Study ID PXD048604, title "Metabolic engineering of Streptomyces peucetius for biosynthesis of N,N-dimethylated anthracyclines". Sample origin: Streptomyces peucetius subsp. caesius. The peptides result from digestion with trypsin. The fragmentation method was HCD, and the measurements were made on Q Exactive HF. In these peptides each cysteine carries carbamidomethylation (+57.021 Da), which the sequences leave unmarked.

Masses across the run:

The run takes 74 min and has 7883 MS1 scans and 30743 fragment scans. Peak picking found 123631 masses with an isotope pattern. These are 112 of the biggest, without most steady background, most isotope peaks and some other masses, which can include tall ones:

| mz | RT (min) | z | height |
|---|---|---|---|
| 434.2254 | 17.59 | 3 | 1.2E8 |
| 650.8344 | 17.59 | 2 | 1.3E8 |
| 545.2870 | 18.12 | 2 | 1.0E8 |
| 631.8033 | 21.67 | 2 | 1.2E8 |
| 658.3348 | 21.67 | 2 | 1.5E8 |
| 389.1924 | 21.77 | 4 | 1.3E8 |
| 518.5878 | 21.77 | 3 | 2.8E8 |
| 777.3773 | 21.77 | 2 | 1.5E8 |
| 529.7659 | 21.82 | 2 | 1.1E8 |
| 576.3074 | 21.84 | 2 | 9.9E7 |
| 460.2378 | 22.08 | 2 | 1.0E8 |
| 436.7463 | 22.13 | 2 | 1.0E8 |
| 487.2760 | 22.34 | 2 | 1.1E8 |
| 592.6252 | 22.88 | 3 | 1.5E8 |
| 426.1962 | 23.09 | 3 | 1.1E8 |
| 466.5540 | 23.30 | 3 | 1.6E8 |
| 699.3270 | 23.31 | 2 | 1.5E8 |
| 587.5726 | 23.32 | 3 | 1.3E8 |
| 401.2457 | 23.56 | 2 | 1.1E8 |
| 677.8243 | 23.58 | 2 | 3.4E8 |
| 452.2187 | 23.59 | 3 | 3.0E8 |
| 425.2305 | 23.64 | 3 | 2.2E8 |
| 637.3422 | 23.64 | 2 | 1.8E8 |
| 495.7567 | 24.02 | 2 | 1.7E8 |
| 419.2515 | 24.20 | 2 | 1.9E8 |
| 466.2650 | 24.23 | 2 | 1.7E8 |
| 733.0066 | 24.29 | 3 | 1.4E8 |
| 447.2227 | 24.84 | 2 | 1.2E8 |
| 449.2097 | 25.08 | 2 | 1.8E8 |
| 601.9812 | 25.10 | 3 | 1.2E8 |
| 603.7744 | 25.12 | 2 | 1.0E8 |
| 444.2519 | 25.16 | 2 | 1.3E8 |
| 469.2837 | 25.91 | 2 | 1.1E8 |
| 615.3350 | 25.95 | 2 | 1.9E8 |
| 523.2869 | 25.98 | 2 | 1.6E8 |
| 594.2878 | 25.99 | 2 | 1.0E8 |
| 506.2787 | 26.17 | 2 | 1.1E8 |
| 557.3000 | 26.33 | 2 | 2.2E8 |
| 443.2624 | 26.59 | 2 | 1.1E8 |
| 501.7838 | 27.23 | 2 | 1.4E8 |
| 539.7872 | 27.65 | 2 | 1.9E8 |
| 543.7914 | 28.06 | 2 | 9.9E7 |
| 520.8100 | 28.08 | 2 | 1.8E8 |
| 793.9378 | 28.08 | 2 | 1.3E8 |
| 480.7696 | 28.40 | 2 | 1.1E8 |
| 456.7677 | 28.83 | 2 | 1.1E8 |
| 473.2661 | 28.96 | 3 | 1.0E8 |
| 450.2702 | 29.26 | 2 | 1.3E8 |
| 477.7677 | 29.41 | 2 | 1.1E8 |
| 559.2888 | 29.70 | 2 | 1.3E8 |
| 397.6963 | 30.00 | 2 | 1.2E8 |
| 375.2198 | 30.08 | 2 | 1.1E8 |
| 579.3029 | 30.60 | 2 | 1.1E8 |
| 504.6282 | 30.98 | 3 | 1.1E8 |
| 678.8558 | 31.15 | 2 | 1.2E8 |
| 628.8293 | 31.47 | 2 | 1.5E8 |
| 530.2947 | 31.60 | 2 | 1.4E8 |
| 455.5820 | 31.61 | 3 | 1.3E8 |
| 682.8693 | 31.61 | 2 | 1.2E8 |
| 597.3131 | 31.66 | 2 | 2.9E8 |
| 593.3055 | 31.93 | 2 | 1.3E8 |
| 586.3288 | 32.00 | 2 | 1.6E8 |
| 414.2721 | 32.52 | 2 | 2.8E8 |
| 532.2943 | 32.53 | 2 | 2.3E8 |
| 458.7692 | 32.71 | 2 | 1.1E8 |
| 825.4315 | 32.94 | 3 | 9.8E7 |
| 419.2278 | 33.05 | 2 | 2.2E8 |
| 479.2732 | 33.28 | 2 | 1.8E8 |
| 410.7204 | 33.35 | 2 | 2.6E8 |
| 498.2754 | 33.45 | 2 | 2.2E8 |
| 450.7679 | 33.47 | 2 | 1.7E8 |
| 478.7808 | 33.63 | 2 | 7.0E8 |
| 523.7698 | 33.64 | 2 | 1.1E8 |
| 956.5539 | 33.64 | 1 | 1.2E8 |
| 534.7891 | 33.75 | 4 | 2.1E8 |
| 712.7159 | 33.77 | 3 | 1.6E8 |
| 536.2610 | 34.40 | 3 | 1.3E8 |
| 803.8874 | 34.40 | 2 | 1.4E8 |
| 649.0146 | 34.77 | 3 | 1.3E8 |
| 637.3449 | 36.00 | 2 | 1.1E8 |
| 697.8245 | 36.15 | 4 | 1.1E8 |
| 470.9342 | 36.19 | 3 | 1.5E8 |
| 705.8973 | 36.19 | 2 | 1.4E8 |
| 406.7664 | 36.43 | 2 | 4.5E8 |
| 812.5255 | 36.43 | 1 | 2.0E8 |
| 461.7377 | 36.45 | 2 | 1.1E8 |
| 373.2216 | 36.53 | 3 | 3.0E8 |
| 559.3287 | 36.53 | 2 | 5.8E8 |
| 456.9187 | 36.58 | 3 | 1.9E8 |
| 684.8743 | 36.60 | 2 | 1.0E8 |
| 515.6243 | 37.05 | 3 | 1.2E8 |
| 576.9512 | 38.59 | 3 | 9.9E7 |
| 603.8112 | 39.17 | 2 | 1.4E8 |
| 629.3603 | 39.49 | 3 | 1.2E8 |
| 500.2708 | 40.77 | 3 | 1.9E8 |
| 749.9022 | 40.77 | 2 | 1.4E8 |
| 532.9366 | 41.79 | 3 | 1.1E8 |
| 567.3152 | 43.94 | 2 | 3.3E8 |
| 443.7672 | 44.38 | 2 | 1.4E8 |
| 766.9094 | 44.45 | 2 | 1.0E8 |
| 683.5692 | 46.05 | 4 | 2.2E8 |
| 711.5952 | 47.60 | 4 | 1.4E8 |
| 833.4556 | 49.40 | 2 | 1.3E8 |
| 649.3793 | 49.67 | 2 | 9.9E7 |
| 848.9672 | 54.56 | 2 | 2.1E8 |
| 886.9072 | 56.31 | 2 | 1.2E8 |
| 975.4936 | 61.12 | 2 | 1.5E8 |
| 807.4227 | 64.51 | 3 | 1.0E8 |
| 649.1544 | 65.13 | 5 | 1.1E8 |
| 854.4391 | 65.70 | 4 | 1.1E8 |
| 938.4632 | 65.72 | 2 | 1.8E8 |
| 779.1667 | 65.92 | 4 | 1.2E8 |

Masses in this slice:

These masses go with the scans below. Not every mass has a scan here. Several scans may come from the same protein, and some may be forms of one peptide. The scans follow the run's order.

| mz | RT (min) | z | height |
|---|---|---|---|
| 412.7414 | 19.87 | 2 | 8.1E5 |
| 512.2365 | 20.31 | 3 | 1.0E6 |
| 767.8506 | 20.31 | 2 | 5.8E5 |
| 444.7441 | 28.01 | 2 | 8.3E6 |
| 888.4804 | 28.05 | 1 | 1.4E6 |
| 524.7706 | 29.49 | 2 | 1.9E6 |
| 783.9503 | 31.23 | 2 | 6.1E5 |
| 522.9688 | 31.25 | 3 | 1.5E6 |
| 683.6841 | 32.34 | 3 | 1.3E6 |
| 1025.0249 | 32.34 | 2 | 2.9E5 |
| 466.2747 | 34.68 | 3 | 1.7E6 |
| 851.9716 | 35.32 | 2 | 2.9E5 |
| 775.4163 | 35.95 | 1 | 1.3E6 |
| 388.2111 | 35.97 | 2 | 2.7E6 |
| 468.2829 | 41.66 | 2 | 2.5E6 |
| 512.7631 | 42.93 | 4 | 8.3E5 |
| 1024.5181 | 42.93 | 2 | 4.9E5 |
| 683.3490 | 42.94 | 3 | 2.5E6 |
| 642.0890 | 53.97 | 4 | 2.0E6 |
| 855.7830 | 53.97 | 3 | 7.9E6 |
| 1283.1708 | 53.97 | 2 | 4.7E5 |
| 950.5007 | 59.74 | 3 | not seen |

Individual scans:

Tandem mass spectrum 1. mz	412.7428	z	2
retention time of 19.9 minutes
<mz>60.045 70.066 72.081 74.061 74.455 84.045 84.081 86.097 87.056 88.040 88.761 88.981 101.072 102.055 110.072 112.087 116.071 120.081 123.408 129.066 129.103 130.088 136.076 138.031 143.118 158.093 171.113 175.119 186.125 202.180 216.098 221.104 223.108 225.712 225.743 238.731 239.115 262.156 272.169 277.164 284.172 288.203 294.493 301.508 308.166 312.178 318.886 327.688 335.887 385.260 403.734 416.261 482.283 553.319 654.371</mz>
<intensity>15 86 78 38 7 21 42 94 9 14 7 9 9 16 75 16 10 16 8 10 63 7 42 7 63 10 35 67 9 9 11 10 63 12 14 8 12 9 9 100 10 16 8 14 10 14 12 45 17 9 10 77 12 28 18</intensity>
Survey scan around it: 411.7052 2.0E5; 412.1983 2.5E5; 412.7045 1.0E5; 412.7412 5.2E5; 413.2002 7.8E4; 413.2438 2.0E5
Peak identities: y1 +R 175.119, y2 +L 288.203, y4 +GA 416.261, y5 +H 553.319, y5^2 277.164, y6 +T 654.371, y6^2 327.688, b2 +GL 171.113, y1-17 158.093, a2 143.118, precursor-18^2 403.734, internal-GA-28 101.072, internal-GA 129.066, internal-TH-18 221.104, internal-TH 239.115, imm T 74.061, imm L/I 86.097, imm H 110.072, imm R-17 112.087
Ranking:
  GLTHGALR - probable

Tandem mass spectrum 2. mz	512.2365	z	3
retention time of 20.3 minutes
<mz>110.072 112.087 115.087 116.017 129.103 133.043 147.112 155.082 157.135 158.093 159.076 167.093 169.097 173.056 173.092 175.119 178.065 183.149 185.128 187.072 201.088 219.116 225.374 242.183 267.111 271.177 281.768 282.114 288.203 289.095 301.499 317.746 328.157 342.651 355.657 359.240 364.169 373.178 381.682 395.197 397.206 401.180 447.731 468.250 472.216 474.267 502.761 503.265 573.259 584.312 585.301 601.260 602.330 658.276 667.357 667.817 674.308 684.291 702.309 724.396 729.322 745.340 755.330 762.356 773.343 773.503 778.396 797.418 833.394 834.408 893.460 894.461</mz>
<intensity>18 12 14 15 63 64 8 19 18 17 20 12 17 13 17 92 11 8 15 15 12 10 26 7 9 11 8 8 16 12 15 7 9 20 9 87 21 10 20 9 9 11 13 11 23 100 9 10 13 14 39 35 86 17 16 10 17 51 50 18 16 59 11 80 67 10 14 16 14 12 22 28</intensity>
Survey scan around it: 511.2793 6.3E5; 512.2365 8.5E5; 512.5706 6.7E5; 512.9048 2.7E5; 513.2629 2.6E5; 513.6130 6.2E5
Peak identities: y1 +R 175.119, y2 +L 288.203, y3 +A 359.240, y4 +D 474.267, y5 +Q 602.330, y6 +C 762.356, y6^2 381.682, y7 +A 833.394, y11^2 667.817, b2 +AE 201.088, b4 +RD 472.216, b5 +E 601.260, b6 +T 702.309, b7 +A 773.343, y1-17 158.093, y2-17 271.177, y5-18 584.312, y5-17 585.301, b6-18 684.291, b6-18^2 342.651, b7-18 755.330, a2 173.092, a6 674.308, internal-AL-28 157.135, internal-DA-28 159.076, internal-AL 185.128, internal-DA 187.072, internal-CQ 289.095, internal-ERD 401.180, imm R-17 112.087, imm C(cam) 133.043
Ranking:
  AERDETACQDALR - secure

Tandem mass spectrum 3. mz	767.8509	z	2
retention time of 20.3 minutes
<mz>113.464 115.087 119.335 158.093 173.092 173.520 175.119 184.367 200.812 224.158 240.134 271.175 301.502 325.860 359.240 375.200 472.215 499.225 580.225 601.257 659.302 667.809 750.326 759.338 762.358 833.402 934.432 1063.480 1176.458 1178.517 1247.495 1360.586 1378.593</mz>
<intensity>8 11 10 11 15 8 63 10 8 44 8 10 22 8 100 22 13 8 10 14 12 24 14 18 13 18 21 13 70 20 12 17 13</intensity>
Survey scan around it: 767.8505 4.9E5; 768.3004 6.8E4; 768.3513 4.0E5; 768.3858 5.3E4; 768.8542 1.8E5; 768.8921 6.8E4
The same neutral mass as scan 2, in a different charge state and at about the same time. Recurring here: scan 2's b4, b5, y1, y3, y6 and y11^2.
Peak identities: y1 +R 175.119, y3 +AL 359.240, y6 +CQD 762.358, y8 +TA 934.432, y9 +E 1063.480, y10 +D 1178.517, y11^2 +R 667.809, b4 472.215, b5 +E 601.257, b10 1176.458, b11 +A 1247.495, b12 +L 1360.586, y1-17 158.093, y2-17 271.175, y11-17^2 659.302, b10-17^2 580.225, a2 173.092, precursor-17^2 759.338
Ranking:
  AERDETACQDALR - secure

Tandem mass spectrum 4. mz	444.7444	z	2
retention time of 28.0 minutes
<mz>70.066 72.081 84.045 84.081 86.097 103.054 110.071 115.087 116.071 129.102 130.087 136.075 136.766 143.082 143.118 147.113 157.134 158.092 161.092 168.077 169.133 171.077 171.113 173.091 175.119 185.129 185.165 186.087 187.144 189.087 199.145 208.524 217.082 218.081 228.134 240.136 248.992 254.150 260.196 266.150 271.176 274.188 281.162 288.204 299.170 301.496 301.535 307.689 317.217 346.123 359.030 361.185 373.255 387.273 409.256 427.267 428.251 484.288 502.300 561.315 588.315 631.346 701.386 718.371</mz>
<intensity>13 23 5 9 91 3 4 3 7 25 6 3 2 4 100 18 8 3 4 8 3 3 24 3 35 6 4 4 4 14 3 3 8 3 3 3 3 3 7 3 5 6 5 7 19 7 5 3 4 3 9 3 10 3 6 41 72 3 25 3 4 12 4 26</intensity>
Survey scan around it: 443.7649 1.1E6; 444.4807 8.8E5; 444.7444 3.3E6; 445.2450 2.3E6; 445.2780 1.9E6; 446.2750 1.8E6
Peak identities: y1 +R 175.119, y2 +V 274.188, y3 +V 373.255, y4 +E 502.300, y5 +E 631.346, y6 +S 718.371, b2 +GL 171.113, y1-17 158.092, y4-18 484.288, b3-18 240.136, a2 143.118, internal-SE-28 189.087, internal-VV 199.145, internal-SE 217.082, internal-SEE 346.123, imm V 72.081, imm E-18 84.045, imm L/I 86.097
Ranking:
  GLSEEVVR - secure

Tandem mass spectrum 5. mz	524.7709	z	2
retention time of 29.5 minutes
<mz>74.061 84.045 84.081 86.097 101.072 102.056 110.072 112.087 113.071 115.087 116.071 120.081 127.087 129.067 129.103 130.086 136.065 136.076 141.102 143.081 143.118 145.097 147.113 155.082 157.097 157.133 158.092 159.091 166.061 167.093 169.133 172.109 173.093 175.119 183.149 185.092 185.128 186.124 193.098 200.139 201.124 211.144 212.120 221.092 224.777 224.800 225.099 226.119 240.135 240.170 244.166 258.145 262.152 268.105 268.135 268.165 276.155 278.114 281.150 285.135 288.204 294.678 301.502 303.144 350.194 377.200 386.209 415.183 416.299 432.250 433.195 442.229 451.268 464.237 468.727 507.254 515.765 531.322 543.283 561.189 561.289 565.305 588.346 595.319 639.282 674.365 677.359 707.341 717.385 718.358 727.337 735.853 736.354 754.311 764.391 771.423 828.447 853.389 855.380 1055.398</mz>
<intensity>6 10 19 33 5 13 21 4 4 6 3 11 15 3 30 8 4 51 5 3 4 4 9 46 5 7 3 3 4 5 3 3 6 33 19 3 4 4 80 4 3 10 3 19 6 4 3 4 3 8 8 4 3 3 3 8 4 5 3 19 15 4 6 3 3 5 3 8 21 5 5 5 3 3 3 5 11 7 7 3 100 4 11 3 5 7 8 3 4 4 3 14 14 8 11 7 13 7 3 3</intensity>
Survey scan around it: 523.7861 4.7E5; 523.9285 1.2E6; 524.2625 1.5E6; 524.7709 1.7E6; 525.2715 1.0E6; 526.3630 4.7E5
Peak identities: y1 +K 147.113, y2 +E 276.155, y3 +T 377.200, y4 +S 464.237, y5 +P 561.289, y5^2 281.150, y6 +I 674.365, y7 +P 771.423, y8 +G 828.447, b2 +GY 221.092, b3 +G 278.114, y1-18 129.103, y1-17 130.086, y2-18 258.145, y5-18 543.283, a2 193.098, precursor-18^2 515.765, internal-GPI 268.165, internal-PSTE 415.183, imm T 74.061, imm E-18 84.045, imm K-17 84.081, imm L/I 86.097, imm E 102.056, imm Y 136.076
Ranking:
  GYGPIPSTEK - secure

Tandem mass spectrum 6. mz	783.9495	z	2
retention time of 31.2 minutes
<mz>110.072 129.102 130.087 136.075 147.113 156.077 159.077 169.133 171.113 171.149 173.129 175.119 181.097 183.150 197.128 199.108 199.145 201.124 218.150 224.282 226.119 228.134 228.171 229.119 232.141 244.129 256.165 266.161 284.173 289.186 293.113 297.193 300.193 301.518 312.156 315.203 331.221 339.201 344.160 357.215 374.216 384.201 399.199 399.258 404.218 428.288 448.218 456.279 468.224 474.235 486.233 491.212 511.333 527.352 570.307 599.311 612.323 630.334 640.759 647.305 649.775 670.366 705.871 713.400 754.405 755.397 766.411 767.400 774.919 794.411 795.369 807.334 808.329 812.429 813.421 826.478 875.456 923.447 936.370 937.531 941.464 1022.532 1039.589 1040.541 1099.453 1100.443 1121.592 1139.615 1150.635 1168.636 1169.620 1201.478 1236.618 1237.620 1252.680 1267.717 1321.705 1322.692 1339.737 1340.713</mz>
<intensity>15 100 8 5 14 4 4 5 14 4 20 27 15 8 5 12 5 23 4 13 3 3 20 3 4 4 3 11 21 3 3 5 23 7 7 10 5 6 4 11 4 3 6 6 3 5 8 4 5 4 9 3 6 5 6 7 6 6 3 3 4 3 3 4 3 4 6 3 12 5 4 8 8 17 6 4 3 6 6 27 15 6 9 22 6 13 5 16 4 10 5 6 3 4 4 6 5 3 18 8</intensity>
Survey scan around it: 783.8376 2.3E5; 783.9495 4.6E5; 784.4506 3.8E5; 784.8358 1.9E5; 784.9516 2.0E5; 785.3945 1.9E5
Peak identities: y1 +K 147.113, y2 +H 284.173, y3 +D 399.199, y4 +S 486.233, y5 +I 599.311, y7 +GV 755.397, y8 +G 812.429, y9 +E 941.464, y10 +V 1040.541, y11 +V 1139.615, y11^2 570.307, y12 +I 1252.680, y13 +S 1339.737, y13^2 670.366, b2 +VK 228.171, b3 +S 315.203, b4 +I 428.288, b5 +V 527.352, y1-18 129.102, y1-17 130.087, y2-18 266.161, y4-18 468.224, y8-18 794.411, y9-18 923.447, y10-18 1022.532, y11-18 1121.592, y13-18 1321.705, y13-17 1322.692, b3-18 297.193, internal-SIV 300.193, internal-GVIS 357.215, internal-SIVV 399.258, imm H 110.072
Ranking:
  VKSIVVEGGVISDHK - secure

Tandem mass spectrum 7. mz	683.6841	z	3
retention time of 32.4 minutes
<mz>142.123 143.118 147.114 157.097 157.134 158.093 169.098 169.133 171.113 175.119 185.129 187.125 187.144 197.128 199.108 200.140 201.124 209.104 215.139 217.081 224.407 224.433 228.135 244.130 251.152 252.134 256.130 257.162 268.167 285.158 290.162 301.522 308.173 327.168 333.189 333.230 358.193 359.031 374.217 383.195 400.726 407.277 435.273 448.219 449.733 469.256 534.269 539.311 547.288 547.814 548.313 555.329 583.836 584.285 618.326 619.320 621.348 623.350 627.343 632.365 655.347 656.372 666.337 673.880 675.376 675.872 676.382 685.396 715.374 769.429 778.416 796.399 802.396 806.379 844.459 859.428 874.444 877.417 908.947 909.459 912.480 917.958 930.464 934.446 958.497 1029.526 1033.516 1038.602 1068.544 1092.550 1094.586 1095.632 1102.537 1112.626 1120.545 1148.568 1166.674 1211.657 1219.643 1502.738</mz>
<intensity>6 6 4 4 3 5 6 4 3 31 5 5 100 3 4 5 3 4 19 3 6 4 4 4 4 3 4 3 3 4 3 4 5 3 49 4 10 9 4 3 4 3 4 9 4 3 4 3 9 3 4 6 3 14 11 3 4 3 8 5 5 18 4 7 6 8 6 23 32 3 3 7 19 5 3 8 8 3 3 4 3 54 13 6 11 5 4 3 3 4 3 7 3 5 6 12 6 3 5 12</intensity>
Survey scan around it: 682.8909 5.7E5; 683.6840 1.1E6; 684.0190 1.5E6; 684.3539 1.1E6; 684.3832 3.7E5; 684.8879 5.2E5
Peak identities: y1 +R 175.119, y3 +GT 333.189, y4 +D 448.219, y5 +V 547.288, y6 +A 618.326, y7 +P 715.374, y7^2 358.193, y8 +S 802.396, y10 +GV 958.497, y11 +A 1029.526, y15^2 796.399, y17^2 +GV 874.444, y18^2 +S 917.958, b2 +TI 215.139, b11 1148.568, b15 1502.738, y1-17 158.093, y18-18^2 908.947, y18-17^2 909.459, b2-18 197.128, a2 187.144, internal-AV-28 143.118, internal-GV 157.097, internal-PA 169.098, internal-AV 171.113, internal-IS 201.124, internal-AGV 228.135, internal-SGV 244.130, internal-SPA 256.130, internal-PAV 268.167, internal-PAVD 383.195
Ranking:
  TISGVYRNEAGVSPAVDGTR - secure

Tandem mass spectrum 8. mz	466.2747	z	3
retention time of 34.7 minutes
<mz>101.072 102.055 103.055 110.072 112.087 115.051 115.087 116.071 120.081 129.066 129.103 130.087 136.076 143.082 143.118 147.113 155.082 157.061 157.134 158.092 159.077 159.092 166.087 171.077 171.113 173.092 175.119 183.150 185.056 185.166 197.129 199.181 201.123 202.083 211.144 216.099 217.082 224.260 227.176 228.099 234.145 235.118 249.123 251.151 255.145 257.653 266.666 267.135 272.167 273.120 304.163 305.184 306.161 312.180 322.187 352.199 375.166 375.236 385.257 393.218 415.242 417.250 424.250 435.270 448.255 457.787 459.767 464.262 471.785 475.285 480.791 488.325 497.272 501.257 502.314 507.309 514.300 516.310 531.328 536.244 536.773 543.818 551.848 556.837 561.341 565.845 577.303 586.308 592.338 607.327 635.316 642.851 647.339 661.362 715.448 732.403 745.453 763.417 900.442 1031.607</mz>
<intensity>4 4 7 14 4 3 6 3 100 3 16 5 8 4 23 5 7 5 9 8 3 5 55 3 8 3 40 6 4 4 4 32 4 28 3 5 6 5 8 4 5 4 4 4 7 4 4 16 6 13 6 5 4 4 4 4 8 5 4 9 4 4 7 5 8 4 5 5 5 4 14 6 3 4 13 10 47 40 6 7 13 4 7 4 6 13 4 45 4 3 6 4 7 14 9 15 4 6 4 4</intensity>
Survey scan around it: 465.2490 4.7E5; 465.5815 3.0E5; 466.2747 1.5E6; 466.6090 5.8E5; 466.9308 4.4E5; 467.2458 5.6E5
Peak identities: y1 +F 166.087, y2 +T 267.135, b2 +LG 171.113, b8^2 424.250, b9^2 +I 480.791, b10 +A 1031.607, b10^2 516.310, b11^2 +V 565.845, y2-18 249.123, b8-18^2 415.242, b9-18^2 471.785, b10-18^2 507.309, b11-18^2 556.837, a2 143.118, imm H 110.072, imm R-17 112.087, imm F 120.081
Ranking:
  LGKRPHTGIAVTF - secure
Looks chimeric with: TYRDVLGDAVASK (3+, m/z 465.58): y1 147.113, y2 234.145, y3 305.184, y5 475.285, b4 536.244, b5 635.316, y7 647.339

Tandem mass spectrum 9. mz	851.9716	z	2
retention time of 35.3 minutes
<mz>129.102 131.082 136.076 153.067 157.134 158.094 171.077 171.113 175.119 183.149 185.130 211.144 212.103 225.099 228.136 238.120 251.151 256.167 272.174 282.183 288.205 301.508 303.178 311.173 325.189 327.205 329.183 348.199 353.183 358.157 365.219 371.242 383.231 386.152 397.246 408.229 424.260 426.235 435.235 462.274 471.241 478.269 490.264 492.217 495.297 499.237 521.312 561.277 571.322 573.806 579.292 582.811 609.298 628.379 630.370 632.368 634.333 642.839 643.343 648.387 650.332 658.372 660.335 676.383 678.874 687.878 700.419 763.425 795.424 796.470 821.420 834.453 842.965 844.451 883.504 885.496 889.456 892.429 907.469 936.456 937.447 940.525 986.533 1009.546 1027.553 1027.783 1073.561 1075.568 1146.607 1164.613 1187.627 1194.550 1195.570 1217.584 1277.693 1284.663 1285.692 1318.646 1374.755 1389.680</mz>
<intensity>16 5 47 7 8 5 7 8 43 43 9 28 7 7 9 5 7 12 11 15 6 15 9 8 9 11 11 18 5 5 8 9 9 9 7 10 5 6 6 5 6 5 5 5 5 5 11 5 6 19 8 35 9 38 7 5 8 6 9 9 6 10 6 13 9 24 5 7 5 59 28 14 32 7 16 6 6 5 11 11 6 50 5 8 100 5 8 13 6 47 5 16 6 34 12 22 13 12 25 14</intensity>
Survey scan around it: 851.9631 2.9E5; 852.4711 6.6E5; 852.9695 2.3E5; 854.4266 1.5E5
Peak identities: y1 +R 175.119, y2 +L 288.205, y6 628.379, y8 +PA 796.470, y9 +S 883.504, y10 +G 940.525, y11 +S 1027.553, y12 +H 1164.613, y12^2 582.811, y13 +L 1277.693, y14 +P 1374.755, y14^2 687.878, y17^2 +GGT 795.424, b2 +LG 171.113, b3 +G 228.136, b4 +T 329.183, b5 +P 426.235, b7 +LH 676.383, b10 +SGS 907.469, b12 +PA 1075.568, y1-17 158.094, y11-18 1009.546, y12-18 1146.607, y12-18^2 573.806, y14-18^2 678.874, b4-18 311.173, b5-18 408.229, b6-18 521.312, b7-18 658.372, b10-18 889.456, a7 648.387, precursor-18^2 842.965, internal-PL-28 183.149, internal-PL 211.144, internal-HS 225.099, internal-LH 251.151, internal-SPAP 353.183, internal-PLHS 435.235, internal-PLHSGS 579.292
Ranking:
  LGGTPLHSGSPAPGSVLR - secure

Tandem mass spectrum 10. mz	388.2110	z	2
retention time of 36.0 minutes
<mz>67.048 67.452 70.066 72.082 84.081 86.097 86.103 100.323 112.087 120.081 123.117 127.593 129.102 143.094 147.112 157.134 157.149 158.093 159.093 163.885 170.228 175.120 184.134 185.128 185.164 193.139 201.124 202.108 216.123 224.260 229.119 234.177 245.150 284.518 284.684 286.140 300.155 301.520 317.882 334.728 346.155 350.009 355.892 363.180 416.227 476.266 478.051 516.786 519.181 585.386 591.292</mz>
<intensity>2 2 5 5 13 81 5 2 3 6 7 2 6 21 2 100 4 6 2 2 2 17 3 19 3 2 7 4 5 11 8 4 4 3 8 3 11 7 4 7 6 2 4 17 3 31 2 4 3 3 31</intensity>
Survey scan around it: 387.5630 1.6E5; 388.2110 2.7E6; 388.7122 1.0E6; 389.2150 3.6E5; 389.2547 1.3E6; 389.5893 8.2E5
Peak identities: y1 +R 175.120, y3 +GM 363.180, y4 +L 476.266, y5 +D 591.292, b2 +AL 185.128, b3 +D 300.155, y1-17 158.093, y3-17 346.155, a2 157.134, internal-LD-28 201.124, internal-LD 229.119, internal-DLG 286.140, imm L/I 86.097, imm R-17 112.087
Ranking:
  ALDLGMR - probable

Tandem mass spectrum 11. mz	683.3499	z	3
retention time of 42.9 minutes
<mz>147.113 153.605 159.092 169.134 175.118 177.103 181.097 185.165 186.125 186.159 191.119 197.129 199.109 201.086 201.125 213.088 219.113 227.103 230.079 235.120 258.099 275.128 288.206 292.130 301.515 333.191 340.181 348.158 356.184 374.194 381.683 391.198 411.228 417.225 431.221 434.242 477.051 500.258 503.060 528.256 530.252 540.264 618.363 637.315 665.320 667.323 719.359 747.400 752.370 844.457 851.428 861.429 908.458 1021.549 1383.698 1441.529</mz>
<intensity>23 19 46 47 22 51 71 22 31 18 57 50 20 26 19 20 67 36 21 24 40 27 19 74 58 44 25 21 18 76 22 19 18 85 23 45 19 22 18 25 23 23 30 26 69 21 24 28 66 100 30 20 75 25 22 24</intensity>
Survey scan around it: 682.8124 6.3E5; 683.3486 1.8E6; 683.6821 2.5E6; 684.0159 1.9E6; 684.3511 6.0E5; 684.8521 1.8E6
Peak identities: y1 +K 147.113, y2 +W 333.191, y3 +T 434.242, y5 +LA 618.363, y6 +E 747.400, y7 +P 844.457, y12 1383.698, b2 +YQ 292.130, b3 +V 391.198, b4 +H 528.256, b5 +H 665.320, b6^2 +P 381.683, b7 +V 861.429, b7^2 431.221, y13-17^2 752.370, a4 500.258, a5 637.315, internal-VHH 374.194, internal-PVLDD 540.264, imm W 159.092
Ranking:
  YQVHHPVLDDPELATWK - secure

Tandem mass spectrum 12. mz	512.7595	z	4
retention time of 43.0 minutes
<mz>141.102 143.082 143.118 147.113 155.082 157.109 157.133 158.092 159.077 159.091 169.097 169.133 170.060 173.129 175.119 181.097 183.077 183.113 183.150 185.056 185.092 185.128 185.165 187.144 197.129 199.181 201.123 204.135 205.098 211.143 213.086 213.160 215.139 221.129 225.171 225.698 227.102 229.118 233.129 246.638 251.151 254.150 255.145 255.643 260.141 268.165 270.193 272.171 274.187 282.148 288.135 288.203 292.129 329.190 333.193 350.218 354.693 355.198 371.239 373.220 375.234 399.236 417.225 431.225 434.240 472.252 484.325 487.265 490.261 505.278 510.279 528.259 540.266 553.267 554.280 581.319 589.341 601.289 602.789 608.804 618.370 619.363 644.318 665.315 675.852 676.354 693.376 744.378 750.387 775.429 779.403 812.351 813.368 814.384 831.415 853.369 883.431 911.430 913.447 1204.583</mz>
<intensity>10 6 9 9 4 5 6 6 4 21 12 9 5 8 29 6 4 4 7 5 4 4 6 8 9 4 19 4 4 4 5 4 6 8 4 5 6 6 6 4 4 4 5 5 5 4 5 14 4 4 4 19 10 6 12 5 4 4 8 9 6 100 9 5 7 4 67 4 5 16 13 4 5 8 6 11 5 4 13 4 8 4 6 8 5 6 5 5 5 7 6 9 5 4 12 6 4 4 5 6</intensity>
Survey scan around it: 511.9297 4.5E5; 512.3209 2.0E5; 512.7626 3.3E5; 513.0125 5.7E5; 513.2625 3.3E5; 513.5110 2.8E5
The same neutral mass as scan 11, at another charge and at about the same time. The peaks in common include scan 11's b2, b4, b5, b7^2, y1, y2, y3 and y5.
Peak identities: y1 +K 147.113, y2 +W 333.193, y3 +T 434.240, y4 +A 505.278, y5 +L 618.370, b2 +YQ 292.129, b4 +VH 528.259, b5 +H 665.315, b7^2 +PV 431.225, b10 +LDD 1204.583, b10^2 602.789, y4-18 487.265, imm W 159.091
Ranking:
  YQVHHPVLDDPELATWK - probable

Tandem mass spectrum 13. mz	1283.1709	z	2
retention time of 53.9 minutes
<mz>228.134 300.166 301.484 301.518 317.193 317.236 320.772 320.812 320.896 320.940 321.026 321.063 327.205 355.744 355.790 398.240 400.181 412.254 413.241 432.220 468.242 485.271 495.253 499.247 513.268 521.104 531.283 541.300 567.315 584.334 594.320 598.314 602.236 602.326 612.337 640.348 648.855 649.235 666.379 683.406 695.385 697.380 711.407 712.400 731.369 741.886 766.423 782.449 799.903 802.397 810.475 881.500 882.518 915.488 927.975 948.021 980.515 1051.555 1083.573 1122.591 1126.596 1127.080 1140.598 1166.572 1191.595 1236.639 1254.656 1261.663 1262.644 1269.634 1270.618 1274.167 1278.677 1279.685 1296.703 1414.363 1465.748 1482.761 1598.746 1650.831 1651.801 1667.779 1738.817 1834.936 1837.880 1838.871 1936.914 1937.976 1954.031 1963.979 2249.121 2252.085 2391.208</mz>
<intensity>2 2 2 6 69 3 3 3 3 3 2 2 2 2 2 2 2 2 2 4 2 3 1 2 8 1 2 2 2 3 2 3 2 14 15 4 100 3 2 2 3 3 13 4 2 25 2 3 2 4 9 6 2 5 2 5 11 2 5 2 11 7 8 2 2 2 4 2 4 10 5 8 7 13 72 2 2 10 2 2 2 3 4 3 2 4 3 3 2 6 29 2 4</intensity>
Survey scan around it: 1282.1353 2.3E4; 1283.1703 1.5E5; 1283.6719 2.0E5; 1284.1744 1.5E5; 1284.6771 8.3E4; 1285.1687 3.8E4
Peak identities: y3 +AAR 317.193, y4 +D 432.220, y5 +V 531.283, y6 +A 602.326, y7 +E 731.369, y8 +A 802.397, y9 +L 915.488, y12 +PQR 1296.703, y14 +AD 1482.761, y14^2 741.886, y18^2 927.975, y19 +V 1954.031, y23^2 1126.596, b6 513.268, b7 +V 612.337, b8 +V 711.407, b9 +V 810.475, b10 +A 881.500, b12 +SD 1083.573, b14 +AD 1269.634, b17 +PQR 1650.831, b19 +LA 1834.936, b20 +E 1963.979, b23 +AVD 2249.121, b25 +AA 2391.208, y3-17 300.166, y12-18 1278.677, y12-17 1279.685, y14-17 1465.748, y16-17 1667.779, y17-17 1738.817, y18-17 1837.880, b6-18 495.253, b7-18 594.320, a6 485.271, a8 683.406, precursor-18^2 1274.167, internal-GAV 228.134, internal-GAVV 327.205, internal-PQRLAE 695.385, y18-17+i 1838.871
Ranking:
  LAEAGAVVVASDADPQRLAEAVDAAR - secure

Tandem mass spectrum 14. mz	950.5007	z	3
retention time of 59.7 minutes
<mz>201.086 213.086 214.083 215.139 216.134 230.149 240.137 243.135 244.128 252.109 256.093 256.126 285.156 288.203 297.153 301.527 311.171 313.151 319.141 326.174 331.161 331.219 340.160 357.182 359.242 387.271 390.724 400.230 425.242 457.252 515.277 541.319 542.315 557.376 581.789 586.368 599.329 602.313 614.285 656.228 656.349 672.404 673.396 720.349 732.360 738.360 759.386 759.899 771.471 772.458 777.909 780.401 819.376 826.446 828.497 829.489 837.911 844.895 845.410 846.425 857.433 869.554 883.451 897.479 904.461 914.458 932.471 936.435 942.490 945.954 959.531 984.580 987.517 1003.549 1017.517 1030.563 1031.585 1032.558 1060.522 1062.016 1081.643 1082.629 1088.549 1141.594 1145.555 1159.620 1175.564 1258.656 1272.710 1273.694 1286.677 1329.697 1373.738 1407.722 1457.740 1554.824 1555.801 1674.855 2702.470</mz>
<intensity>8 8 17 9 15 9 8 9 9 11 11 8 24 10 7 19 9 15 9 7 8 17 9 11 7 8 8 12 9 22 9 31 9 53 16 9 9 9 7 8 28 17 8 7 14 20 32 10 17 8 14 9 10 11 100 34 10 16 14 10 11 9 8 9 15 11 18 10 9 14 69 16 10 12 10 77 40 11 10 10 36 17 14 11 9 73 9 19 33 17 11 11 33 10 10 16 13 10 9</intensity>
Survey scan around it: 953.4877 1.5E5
Peak identities: y2 +IR 288.203, y3 +V 387.271, y5 +AV 557.376, y6 +D 672.404, y7 +V 771.471, y8 +G 828.497, y9 +M 959.531, y10 +A 1030.563, y11 +E 1159.620, y12 +L 1272.710, y13 +T 1373.738, b4 331.161, b8 732.360, b9 +S 819.376, b10 +L 932.471, b15^2 738.360, y9-17 942.490, y11-18 1141.594, y15-18 1554.824, y15-17 1555.801, y15-18^2 777.909, b3-18 214.083, b4-18 313.151, b10-18 914.458, b15-18 1457.740, internal-EA 201.086, internal-TL 215.139, internal-SK 216.134, internal-LE 243.135, internal-KD 244.128
Ranking:
  GSSVSKGESLKDTAQTLEAMGVDAVVIR picked at isotope +1 - secure

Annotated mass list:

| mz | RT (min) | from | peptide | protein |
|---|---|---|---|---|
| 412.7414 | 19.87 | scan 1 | GLTHGALR | - |
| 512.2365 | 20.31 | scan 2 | AERDETACQDALR | - |
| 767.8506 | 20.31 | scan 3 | AERDETACQDALR | - |
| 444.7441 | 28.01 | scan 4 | GLSEEVVR | - |
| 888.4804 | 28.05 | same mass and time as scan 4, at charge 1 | GLSEEVVR | - |
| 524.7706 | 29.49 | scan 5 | GYGPIPSTEK | - |
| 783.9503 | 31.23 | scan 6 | VKSIVVEGGVISDHK | - |
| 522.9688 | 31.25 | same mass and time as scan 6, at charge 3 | VKSIVVEGGVISDHK | - |
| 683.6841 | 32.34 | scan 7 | TISGVYRNEAGVSPAVDGTR | - |
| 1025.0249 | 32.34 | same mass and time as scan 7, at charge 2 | TISGVYRNEAGVSPAVDGTR | - |
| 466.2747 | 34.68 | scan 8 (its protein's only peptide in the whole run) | LGKRPHTGIAVTF | PPOX class F420-dependent oxidoreductase (A0ABY6IEI8) (rests on one peptide) |
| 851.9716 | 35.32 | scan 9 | LGGTPLHSGSPAPGSVLR | - |
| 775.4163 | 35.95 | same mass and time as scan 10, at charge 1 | ALDLGMR | - |
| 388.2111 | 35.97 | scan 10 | ALDLGMR | - |
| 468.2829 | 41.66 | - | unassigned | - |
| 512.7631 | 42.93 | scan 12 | YQVHHPVLDDPELATWK | - |
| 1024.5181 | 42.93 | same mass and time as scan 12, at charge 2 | YQVHHPVLDDPELATWK | - |
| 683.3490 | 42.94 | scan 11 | YQVHHPVLDDPELATWK | - |
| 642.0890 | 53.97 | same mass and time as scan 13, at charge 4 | LAEAGAVVVASDADPQRLAEAVDAAR | - |
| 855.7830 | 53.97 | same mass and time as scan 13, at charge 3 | LAEAGAVVVASDADPQRLAEAVDAAR | - |
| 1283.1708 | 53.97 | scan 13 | LAEAGAVVVASDADPQRLAEAVDAAR | - |
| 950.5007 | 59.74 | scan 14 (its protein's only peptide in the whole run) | GSSVSKGESLKDTAQTLEAMGVDAVVIR picked at isotope +1 | pyrB (rests on one peptide) |